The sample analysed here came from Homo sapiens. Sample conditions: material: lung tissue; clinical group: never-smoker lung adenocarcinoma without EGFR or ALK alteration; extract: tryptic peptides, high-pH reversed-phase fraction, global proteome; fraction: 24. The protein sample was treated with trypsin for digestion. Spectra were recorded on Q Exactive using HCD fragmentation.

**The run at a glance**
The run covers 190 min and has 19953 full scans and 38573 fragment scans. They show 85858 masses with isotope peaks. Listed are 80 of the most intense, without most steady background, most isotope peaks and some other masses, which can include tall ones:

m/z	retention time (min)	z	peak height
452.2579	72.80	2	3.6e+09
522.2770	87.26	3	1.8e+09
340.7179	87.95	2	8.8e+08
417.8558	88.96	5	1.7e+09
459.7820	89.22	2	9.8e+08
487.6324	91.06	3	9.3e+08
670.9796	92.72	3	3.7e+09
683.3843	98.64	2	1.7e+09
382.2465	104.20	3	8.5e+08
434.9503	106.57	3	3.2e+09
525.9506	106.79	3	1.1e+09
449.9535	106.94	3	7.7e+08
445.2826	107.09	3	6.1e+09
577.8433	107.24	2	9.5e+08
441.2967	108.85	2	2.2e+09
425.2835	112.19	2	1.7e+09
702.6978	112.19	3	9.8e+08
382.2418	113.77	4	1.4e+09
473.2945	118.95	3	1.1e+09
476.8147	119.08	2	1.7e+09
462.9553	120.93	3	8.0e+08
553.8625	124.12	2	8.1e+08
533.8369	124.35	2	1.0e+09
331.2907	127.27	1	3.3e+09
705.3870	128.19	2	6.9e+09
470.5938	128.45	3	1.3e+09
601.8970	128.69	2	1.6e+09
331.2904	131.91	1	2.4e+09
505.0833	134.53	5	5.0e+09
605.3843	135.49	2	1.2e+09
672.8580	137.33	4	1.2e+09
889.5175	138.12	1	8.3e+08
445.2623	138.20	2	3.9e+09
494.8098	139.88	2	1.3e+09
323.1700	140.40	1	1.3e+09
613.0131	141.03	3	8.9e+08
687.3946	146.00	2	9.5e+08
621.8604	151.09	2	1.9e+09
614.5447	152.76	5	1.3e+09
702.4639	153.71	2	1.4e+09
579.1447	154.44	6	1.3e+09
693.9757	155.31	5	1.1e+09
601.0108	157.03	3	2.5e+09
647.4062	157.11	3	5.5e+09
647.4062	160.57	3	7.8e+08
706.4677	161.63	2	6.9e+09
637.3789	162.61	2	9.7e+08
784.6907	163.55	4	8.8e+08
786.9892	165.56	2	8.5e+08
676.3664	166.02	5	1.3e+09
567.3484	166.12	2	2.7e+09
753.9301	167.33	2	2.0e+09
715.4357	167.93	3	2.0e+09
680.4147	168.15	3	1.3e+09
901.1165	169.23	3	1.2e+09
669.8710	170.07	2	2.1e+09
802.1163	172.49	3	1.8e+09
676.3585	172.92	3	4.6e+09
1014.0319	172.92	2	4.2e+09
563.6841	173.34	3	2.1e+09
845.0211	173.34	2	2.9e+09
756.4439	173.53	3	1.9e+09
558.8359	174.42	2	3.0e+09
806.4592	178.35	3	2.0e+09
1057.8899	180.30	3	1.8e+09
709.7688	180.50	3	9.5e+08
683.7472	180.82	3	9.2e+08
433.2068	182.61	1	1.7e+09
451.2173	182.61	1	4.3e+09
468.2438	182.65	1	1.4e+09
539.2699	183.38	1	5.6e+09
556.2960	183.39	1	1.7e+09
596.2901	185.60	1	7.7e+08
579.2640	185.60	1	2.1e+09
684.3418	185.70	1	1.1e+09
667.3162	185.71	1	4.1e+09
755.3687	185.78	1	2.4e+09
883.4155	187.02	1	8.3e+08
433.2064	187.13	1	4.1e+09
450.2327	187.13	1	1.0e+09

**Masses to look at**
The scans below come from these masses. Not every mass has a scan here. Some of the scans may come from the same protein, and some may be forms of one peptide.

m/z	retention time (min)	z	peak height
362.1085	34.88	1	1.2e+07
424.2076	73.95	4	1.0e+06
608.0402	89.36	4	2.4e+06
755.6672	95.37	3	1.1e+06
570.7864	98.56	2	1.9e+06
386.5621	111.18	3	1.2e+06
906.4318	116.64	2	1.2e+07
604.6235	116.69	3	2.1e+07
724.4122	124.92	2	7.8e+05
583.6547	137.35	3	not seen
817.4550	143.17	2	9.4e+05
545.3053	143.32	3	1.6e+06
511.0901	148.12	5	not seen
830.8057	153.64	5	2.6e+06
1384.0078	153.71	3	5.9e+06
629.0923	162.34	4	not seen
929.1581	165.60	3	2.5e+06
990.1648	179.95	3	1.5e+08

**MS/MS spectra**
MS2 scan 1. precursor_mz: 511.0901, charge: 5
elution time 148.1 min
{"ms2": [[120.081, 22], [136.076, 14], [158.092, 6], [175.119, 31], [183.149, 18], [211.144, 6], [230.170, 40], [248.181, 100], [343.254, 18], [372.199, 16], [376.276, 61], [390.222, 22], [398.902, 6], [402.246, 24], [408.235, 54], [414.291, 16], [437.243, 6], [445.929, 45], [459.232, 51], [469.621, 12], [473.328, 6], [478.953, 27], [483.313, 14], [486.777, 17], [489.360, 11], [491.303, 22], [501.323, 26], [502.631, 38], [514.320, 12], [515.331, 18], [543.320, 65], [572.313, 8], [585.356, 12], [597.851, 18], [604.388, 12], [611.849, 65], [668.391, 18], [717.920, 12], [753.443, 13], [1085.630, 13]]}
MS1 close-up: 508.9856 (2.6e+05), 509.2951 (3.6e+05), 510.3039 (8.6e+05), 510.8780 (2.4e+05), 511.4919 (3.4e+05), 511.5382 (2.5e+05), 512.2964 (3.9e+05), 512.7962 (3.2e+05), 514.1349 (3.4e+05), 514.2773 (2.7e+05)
Proposed sequence: unidentified

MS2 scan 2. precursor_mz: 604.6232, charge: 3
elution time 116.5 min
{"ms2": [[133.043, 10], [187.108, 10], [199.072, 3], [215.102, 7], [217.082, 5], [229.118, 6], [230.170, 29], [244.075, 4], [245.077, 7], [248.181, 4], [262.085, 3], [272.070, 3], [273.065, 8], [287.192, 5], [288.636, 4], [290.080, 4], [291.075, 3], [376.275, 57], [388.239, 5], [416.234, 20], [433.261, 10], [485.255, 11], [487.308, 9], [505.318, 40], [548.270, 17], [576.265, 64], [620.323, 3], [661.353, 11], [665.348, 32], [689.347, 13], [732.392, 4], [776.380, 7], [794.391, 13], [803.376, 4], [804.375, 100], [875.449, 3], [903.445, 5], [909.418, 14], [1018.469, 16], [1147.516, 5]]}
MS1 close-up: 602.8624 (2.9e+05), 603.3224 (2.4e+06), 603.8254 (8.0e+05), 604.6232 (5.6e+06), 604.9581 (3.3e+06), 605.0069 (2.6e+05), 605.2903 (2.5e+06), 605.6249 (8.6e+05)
Proposed sequence: (+229.16)-GEC(+57.02)IDVDEC(+57.02)EK(+229.16) [99%]
Identified fragments: y1 = 376.275, y2 = 505.318, y3 = 665.348, y4 = 794.391, y5 = 909.418, b1 = 287.192, b2 = 416.234, b3 = 576.265, b4 = 689.347, b5 = 804.375, b6 = 903.445, b7 = 1018.469, b8 = 1147.516, y2-H2O = 487.308, y4-H2O = 776.380, a2 = 388.239, a3 = 548.270, a4 = 661.353, a6 = 875.449, DV-CO internal = 187.108, DV internal = 215.102, DE-CO internal = 217.082, ID internal = 229.118, DE internal = 245.077, EC(+57.02)-CO internal = 262.085, EC(+57.02)-H2O internal = 272.070, EC(+57.02) internal = 290.080, Imm-C(cam) = 133.043, intact tag = 230.170

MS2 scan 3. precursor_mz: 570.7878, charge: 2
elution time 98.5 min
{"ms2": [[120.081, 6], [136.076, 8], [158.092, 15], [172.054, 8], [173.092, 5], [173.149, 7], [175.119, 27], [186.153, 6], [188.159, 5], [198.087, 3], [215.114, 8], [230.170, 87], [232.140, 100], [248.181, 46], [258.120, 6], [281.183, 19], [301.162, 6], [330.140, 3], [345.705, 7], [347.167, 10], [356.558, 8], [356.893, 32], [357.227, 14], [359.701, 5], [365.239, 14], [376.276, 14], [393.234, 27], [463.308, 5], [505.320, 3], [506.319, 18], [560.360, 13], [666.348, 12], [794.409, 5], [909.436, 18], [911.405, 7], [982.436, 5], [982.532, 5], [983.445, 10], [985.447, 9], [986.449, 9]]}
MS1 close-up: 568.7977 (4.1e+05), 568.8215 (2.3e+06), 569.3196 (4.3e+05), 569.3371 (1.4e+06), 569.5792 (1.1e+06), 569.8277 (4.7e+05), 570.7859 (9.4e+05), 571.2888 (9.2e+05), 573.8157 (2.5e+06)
Proposed sequence: (+229.16)-YLC(+57.02)QN(+0.98)GR [99%]
Identified fragments: y1 = 175.119, y2 = 232.140, y3 = 347.167, b1 = 393.234, b2 = 506.319, b3 = 666.348, b4 = 794.409, b5 = 909.436, y1-NH3 = 158.092, y2-NH3 = 215.114, y3-NH3 = 330.140, a1 = 365.239, Imm-Y = 136.076, intact tag = 230.170

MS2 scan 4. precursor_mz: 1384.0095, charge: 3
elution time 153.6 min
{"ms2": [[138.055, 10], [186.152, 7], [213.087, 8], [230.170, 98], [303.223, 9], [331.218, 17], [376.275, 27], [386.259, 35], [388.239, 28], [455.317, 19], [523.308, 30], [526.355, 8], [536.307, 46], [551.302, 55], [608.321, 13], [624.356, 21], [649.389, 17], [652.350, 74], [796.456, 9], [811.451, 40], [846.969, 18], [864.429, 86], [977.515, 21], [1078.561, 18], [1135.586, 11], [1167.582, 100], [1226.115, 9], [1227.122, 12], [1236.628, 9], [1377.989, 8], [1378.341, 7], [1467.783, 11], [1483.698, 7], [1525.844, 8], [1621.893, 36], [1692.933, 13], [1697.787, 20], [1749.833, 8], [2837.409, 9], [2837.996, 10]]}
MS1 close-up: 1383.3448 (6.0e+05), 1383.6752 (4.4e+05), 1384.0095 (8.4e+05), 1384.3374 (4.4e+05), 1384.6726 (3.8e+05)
Proposed sequence: (+229.16)-TGYTPDITGTSC(+57.02)VDLNEC(+57.02)NQAPK(+229.16)PC(+57.02)NFIC(+57.02)K(+229.16) isolated at M+2 [90%]
Identified fragments: y1 = 376.275, y2 = 536.307, y3 = 649.389, y4 = 796.456, y7 = 1167.582, y9 = 1621.893, y9^2+ = 811.451, y10 = 1692.933, y10^2+ = 846.969, y16^2+ = 1226.115, b1 = 331.218, b2 = 388.239, b3 = 551.302, b4 = 652.350, b6 = 864.429, b7 = 977.515, b8 = 1078.561, b9 = 1135.586, b10 = 1236.628, b12 = 1483.698, b14 = 1697.787, a1 = 303.223, a3 = 523.308, a4 = 624.356, PD internal = 213.087, PK(+229.16) internal = 455.317, APK(+229.16) internal = 526.355, intact tag = 230.170

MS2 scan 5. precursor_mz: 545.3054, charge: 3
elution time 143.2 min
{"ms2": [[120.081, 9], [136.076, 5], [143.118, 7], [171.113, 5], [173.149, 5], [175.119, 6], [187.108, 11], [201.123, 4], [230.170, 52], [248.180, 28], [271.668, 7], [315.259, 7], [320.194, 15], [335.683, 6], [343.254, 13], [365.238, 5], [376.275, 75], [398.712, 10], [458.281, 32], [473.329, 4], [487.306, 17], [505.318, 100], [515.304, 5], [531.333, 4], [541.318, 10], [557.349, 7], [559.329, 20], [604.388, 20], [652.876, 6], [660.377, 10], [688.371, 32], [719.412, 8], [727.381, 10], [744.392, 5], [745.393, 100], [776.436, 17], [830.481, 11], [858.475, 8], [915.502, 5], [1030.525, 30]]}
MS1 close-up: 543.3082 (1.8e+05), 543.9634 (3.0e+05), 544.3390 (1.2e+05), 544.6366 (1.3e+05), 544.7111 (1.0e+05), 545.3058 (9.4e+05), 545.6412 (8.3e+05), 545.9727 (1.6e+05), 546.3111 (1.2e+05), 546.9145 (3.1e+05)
Proposed sequence: (+229.16)-LDTEGLGDVEK(+229.16) [99%]
Identified fragments: y1 = 376.275, y2 = 505.318, y3 = 604.388, y4 = 719.412, y5 = 776.436, b1 = 343.254, b2 = 458.281, b3 = 559.329, b4 = 688.371, b5 = 745.393, b6 = 858.475, b7 = 915.502, b8 = 1030.525, y2-H2O = 487.306, b3-H2O = 541.318, b5-H2O = 727.381, a1 = 315.259, a3 = 531.333, a4 = 660.377, a6 = 830.481, GL-CO internal = 143.118, GL internal = 171.113, intact tag = 230.170

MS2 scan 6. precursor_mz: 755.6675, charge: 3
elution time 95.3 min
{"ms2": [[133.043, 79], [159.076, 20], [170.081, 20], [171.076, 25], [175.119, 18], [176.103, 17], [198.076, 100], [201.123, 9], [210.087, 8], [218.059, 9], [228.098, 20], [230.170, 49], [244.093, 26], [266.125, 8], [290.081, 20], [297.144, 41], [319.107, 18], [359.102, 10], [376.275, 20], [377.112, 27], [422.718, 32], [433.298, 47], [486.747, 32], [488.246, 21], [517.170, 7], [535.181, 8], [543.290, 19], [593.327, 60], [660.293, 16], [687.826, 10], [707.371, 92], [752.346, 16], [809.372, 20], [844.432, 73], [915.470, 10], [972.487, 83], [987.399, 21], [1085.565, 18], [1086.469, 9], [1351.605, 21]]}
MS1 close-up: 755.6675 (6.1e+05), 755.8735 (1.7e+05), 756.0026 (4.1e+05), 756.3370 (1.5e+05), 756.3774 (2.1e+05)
Proposed sequence: TGC(+57.02)TDINEC(+57.02)EIGAHNC(+57.02)GK(+229.16) [99%]
Identified fragments: y1 = 376.275, y2 = 433.298, y3 = 593.327, y4 = 707.371, y5 = 844.432, y5^2+ = 422.718, y6 = 915.470, y7 = 972.487, y7^2+ = 486.747, y8 = 1085.565, y8^2+ = 543.290, y10^2+ = 687.826, y11^2+ = 752.346, y12^2+ = 809.372, b2 = 159.076, b3 = 319.107, b5 = 535.181, b5-H2O = 517.170, GC(+57.02) internal = 218.059, NE internal = 244.093, GAH internal = 266.125, EC(+57.02) internal = 290.081, C(+57.02)TD-H2O internal = 359.102, C(+57.02)TD internal = 377.112, Imm-C(cam) = 133.043, intact tag = 230.170

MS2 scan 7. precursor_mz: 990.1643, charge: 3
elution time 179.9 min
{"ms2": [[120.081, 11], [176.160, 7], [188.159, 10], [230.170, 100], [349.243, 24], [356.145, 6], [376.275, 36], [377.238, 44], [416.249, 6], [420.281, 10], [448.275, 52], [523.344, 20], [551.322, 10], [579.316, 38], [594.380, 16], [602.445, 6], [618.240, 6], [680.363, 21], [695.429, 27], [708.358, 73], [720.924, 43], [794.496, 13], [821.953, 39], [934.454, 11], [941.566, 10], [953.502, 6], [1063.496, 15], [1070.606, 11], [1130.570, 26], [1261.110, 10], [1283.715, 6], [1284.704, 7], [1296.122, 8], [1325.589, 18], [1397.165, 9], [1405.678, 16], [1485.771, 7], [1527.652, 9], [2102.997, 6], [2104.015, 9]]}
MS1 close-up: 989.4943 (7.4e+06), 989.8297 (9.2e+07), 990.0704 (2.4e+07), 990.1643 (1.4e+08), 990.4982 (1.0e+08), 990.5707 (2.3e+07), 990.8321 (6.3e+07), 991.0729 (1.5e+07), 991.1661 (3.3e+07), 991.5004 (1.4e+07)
Proposed sequence: none found

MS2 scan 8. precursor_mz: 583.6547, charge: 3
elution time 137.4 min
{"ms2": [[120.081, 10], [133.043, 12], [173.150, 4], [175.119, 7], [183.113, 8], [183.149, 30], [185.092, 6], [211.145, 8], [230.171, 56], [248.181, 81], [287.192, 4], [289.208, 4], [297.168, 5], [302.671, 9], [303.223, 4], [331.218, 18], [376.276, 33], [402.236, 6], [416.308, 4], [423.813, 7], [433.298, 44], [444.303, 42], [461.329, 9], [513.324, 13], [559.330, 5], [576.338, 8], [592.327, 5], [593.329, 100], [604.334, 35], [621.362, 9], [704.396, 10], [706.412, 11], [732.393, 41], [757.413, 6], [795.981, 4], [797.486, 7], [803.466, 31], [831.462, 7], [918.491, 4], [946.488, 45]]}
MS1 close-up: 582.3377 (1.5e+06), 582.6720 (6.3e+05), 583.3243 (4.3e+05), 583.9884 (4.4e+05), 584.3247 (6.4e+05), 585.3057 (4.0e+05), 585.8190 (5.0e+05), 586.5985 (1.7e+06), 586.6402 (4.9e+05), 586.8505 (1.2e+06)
Proposed sequence: (+229.16)-TLC(+57.02)QVDPIC(+57.02)GK(+229.16) [99%]
Identified fragments: y1 = 376.276, y2 = 433.298, y3 = 593.329, y3^2+ = 297.168, y4 = 706.412, y5 = 803.466, y5^2+ = 402.236, y6 = 918.491, b1 = 331.218, b2 = 444.303, b3 = 604.334, b4 = 732.393, b5 = 831.462, b6 = 946.488, a1 = 303.223, a2 = 416.308, a3 = 576.338, a4 = 704.396, PI-CO internal = 183.149, PI internal = 211.145, Imm-C(cam) = 133.043, intact tag = 230.171

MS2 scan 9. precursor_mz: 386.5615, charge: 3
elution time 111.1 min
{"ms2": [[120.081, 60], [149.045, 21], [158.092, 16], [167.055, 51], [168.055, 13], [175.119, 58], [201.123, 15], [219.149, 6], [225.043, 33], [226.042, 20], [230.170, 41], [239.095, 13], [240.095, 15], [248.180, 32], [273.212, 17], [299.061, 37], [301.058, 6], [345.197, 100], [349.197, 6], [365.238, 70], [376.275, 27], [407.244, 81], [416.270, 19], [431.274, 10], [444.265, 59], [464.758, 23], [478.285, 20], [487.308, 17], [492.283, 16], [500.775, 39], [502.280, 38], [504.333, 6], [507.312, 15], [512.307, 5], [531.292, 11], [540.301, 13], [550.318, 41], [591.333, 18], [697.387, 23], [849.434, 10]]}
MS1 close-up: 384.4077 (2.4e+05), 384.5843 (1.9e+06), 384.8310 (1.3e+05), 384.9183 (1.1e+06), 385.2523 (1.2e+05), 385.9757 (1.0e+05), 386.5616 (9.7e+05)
Proposed sequence: no peptide assigned

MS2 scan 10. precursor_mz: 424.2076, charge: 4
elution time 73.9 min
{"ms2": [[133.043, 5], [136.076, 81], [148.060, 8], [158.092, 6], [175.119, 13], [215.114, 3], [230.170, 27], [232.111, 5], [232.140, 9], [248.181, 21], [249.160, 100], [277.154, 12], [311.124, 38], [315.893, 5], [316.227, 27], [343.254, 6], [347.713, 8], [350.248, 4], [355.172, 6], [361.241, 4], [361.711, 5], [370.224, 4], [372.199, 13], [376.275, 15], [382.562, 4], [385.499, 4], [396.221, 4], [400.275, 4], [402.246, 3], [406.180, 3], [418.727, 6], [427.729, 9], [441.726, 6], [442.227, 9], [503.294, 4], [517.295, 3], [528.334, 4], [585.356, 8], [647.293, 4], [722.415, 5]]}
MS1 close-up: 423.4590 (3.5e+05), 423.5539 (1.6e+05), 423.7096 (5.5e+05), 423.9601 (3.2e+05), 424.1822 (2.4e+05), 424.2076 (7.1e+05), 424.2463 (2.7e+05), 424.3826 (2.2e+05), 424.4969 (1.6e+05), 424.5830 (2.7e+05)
Proposed sequence: (+229.16)-IGQGHC(+57.02)VSGM(+15.99)GMGR isolated at M+2 [75%] or (+229.16)-IGQGHC(+57.02)VSGMGM(+15.99)GR isolated at M+2 [10%]
Too few site-determining ions to place the modification firmly.
Identified fragments under the best match: y1 = 175.119, y2 = 232.140, b1 = 343.254, b2 = 400.275, b3 = 528.334, b4 = 585.356, b5 = 722.415, b5^2+ = 361.711, b6^2+ = 441.726, y1-NH3 = 158.092, y2-NH3 = 215.114, y7-CH4SO = 647.293, Imm-C(cam) = 133.043, intact tag = 230.170, b6^2+ 13C = 442.227

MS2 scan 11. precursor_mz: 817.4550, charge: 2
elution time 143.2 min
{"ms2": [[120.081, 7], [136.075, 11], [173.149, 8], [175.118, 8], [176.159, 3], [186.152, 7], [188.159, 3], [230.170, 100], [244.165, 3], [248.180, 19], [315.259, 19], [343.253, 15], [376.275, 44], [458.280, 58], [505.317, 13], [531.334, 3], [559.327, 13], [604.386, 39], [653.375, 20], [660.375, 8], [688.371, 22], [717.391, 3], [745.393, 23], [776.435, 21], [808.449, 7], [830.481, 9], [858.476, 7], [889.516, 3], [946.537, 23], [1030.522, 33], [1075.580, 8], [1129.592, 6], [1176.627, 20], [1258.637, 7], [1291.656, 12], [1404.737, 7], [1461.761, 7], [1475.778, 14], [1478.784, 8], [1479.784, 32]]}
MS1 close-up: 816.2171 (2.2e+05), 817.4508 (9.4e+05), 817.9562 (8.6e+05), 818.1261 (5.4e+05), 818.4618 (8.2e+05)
The same neutral mass as scan 5, at another charge and at about the same time. Recurring here: that scan's b4, b5, b6, b8, y1, y2, y3 and y5.
Proposed sequence: (+229.16)-LDTEGLGDVEK(+229.16) [99%]
Identified fragments: y1 = 376.275, y2 = 505.317, y3 = 604.386, y5 = 776.435, y6 = 889.516, y7 = 946.537, y8 = 1075.580, y9 = 1176.627, y10 = 1291.656, b1 = 343.253, b2 = 458.280, b3 = 559.327, b4 = 688.371, b5 = 745.393, b6 = 858.476, b8 = 1030.522, b9 = 1129.592, b10 = 1258.637, a1 = 315.259, a3 = 531.334, a4 = 660.375, a6 = 830.481, p-H2O^2+ = 808.449, intact tag = 230.170

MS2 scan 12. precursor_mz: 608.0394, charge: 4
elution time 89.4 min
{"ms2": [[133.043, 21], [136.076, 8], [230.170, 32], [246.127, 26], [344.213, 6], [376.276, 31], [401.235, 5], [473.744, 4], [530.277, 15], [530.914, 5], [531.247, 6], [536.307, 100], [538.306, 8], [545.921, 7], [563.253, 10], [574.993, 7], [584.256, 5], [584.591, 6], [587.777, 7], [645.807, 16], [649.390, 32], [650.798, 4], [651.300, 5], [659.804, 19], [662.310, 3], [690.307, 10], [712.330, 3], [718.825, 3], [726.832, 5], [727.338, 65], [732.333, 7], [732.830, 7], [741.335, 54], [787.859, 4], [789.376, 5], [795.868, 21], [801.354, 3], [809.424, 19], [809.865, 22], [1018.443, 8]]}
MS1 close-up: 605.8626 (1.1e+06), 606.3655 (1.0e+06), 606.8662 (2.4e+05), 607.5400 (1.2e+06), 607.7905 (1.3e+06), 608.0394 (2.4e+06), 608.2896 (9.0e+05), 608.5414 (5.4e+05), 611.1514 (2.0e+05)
Proposed sequence: (+229.16)-NGEC(+57.02)VNDRGSYHC(+57.02)IC(+57.02)K(+229.16) isolated at M+2 [99%]
Identified fragments: y1 = 376.276, y2 = 536.307, y3 = 649.390, y4 = 809.424, y5^2+ = 473.744, b1 = 344.213, b2 = 401.235, b3 = 530.277, b4 = 690.307, b5 = 789.376, b7 = 1018.443, b8^2+ = 587.777, b10^2+ = 659.804, b11^2+ = 741.335, b12^2+ = 809.865, b10-H2O^2+ = 650.798, b11-H2O^2+ = 732.333, b12-NH3^2+ = 801.354, a4 = 662.310, Imm-C(cam) = 133.043, Imm-Y = 136.076, intact tag = 230.170, b10-H2O^2+ 13C = 651.300, b11-H2O^2+ 13C = 732.830

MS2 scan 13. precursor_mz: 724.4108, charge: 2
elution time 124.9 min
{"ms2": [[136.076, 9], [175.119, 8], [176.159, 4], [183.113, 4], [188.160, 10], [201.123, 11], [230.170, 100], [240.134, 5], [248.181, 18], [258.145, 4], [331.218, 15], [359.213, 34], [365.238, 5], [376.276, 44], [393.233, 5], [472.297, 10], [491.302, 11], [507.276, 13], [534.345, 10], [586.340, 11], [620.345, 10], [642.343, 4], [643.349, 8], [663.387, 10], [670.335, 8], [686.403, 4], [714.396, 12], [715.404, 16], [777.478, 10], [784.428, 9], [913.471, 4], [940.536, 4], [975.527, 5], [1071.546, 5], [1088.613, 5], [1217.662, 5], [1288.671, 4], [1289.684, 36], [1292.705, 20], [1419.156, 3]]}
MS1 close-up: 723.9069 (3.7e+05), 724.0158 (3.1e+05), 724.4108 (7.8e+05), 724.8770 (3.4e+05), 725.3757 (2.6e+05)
Proposed sequence: (+229.16)-ELNQLEDK(+229.16) isolated at M+1 [90%]
Identified fragments: y1 = 376.276, y2 = 491.302, y3 = 620.345, y6 = 975.527, y7 = 1088.613, b1 = 359.213, b2 = 472.297, b3 = 586.340, b4 = 714.396, b7 = 1071.546, a1 = 331.218, a4 = 686.403, p-NH3^2+ = 715.404, intact tag = 230.170

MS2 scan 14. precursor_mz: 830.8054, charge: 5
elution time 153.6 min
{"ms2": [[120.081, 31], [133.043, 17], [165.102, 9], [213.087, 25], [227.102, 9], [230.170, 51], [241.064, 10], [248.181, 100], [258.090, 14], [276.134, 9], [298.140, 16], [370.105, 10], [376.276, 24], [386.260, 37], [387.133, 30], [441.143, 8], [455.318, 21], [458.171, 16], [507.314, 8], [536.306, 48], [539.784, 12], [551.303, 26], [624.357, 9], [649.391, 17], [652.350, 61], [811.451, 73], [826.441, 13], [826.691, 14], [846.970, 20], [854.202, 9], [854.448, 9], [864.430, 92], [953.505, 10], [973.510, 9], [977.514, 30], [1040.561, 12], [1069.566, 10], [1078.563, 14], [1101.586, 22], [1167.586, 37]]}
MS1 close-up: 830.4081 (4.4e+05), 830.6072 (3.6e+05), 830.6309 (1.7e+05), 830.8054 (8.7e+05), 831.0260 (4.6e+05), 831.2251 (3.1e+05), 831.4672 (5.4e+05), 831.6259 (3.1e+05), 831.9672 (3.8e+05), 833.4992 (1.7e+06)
Proposed sequence: (+229.16)-TGYTPDITGTSC(+57.02)VDLN(+0.98)EC(+57.02)NQAPK(+229.16)PC(+57.02)NFIC(+57.02)K(+229.16) isolated at M+1 [40%] or (+229.16)-TGYTPDITGTSC(+57.02)VDLNEC(+57.02)N(+0.98)QAPK(+229.16)PC(+57.02)NFIC(+57.02)K(+229.16) isolated at M+1 [35%] or (+229.16)-TGYTPDITGTSC(+57.02)VDLNEC(+57.02)NQ(+0.98)APK(+229.16)PC(+57.02)NFIC(+57.02)K(+229.16) isolated at M+1 [10%] or (+229.16)-TGYTPDITGTSC(+57.02)VDLNEC(+57.02)NQAPK(+229.16)PC(+57.02)NFIC(+57.02)K(+229.16) isolated at M+2 [5%]
The 1 Da shift has two readings: isotope or deamidation.
Identified fragments under the best match: y1 = 376.276, y2 = 536.306, y3 = 649.391, y7 = 1167.586, y9^2+ = 811.451, y10^2+ = 846.970, b3 = 551.303, b4 = 652.350, b6 = 864.430, b7 = 977.514, b8 = 1078.563, a4 = 624.357, PD internal = 213.087, PC(+57.02) internal = 258.090, PK(+229.16) internal = 455.318, PK(+229.16)PC(+57.02)N internal = 826.441, PK(+229.16)PC(+57.02)NF internal = 973.510, Imm-F = 120.081, Imm-C(cam) = 133.043, intact tag = 230.170

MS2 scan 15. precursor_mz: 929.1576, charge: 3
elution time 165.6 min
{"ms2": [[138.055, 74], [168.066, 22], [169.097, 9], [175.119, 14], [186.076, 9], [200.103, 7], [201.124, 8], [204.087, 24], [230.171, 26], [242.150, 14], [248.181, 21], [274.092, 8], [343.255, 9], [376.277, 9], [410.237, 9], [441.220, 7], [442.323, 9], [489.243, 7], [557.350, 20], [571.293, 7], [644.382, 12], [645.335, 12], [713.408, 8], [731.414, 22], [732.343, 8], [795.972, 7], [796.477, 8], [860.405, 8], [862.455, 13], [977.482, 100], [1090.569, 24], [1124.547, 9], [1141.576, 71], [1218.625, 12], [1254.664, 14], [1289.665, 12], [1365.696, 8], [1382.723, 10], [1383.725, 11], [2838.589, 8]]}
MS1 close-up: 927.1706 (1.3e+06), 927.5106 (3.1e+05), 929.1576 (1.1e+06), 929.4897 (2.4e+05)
Proposed sequence: (+229.16)-LVDSSMDIQAIQLPALQYQHER isolated at M+1 [99%]
Identified fragments: y1 = 175.119, y3 = 441.220, y5 = 732.343, y6 = 860.405, y9 = 1141.576, y9^2+ = 571.293, y10 = 1254.664, y11 = 1382.723, b1 = 343.255, b2 = 442.323, b3 = 557.350, b4 = 644.382, b5 = 731.414, b6 = 862.455, b7 = 977.482, b8 = 1090.569, b9 = 1218.625, b10 = 1289.665, y9-NH3 = 1124.547, y11-NH3 = 1365.696, b5-H2O = 713.408, PA internal = 169.097, QA internal = 200.103, IQ internal = 242.150, QLPA internal = 410.237, intact tag = 230.171, y11 13C = 1383.725

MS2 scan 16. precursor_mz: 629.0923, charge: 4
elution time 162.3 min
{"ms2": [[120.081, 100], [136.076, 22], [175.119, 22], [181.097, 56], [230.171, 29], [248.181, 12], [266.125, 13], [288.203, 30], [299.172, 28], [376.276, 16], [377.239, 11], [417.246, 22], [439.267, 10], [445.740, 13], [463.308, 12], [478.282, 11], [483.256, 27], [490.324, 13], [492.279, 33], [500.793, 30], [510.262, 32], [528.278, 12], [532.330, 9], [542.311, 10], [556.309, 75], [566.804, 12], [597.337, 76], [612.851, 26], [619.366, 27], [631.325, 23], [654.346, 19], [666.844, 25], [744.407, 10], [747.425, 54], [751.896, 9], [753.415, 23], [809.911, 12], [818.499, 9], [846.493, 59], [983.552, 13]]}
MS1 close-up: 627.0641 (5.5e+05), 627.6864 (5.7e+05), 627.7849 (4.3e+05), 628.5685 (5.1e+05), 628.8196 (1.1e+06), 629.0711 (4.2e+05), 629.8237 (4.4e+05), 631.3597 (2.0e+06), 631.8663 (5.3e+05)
Proposed sequence: (+229.16)-YFNVHELEALLQEM(+15.99)SSK(+229.16) isolated at M+1 [90%]
Identified fragments: y1 = 376.276, y2 = 463.308, b3 = 654.346, b4 = 753.415, b5^2+ = 445.740, b6^2+ = 510.262, b7^2+ = 566.804, b8^2+ = 631.325, b9^2+ = 666.844, y3-H2O = 532.330, Imm-F = 120.081, Imm-Y = 136.076, intact tag = 230.171

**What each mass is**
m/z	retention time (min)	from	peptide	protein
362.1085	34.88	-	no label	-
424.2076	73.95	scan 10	(+229.16)-IGQGHC(+57.02)VSGM(+15.99)GMGR isolated at M+2 (site uncertain)	FBN1
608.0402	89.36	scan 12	(+229.16)-NGEC(+57.02)VNDRGSYHC(+57.02)IC(+57.02)K(+229.16) isolated at M+2	FBN1
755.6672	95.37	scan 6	TGC(+57.02)TDINEC(+57.02)EIGAHNC(+57.02)GK(+229.16)	FBN1
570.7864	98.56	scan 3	(+229.16)-YLC(+57.02)QN(+0.98)GR	FBN1
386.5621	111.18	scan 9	no label	-
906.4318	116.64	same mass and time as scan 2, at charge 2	(+229.16)-GEC(+57.02)IDVDEC(+57.02)EK(+229.16)	FBN1
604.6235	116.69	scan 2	(+229.16)-GEC(+57.02)IDVDEC(+57.02)EK(+229.16)	FBN1
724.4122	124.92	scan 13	(+229.16)-ELNQLEDK(+229.16) isolated at M+1	FBN1
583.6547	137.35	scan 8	(+229.16)-TLC(+57.02)QVDPIC(+57.02)GK(+229.16)	FBN1
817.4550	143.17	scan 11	(+229.16)-LDTEGLGDVEK(+229.16)	GBP1 (or a close relative)
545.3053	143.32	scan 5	(+229.16)-LDTEGLGDVEK(+229.16)	GBP1 (or a close relative)
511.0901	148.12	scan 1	no label	-
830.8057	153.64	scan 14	(+229.16)-TGYTPDITGTSC(+57.02)VDLN(+0.98)EC(+57.02)NQAPK(+229.16)PC(+57.02)NFIC(+57.02)K(+229.16) isolated at M+1 (uncertain)	FBN1
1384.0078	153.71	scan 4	(+229.16)-TGYTPDITGTSC(+57.02)VDLNEC(+57.02)NQAPK(+229.16)PC(+57.02)NFIC(+57.02)K(+229.16) isolated at M+2	FBN1
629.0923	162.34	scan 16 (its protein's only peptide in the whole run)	(+229.16)-YFNVHELEALLQEM(+15.99)SSK(+229.16) isolated at M+1	MIA3 (rests on one peptide)
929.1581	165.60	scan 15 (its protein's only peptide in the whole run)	(+229.16)-LVDSSMDIQAIQLPALQYQHER isolated at M+1	ABCA3 (rests on one peptide)
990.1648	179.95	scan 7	no label	-

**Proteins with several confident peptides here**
- Scans 2, 3, 4, 6, 8, 10, 12, 13 and 14: 8 peptides of Fibrillin-1 (FBN1, P35555). These scans cover residues 458-464, 486-496, 888-898, 1318-1335, 2415-2460, 2681-2694 and 2841-2848 of its 2871 residues.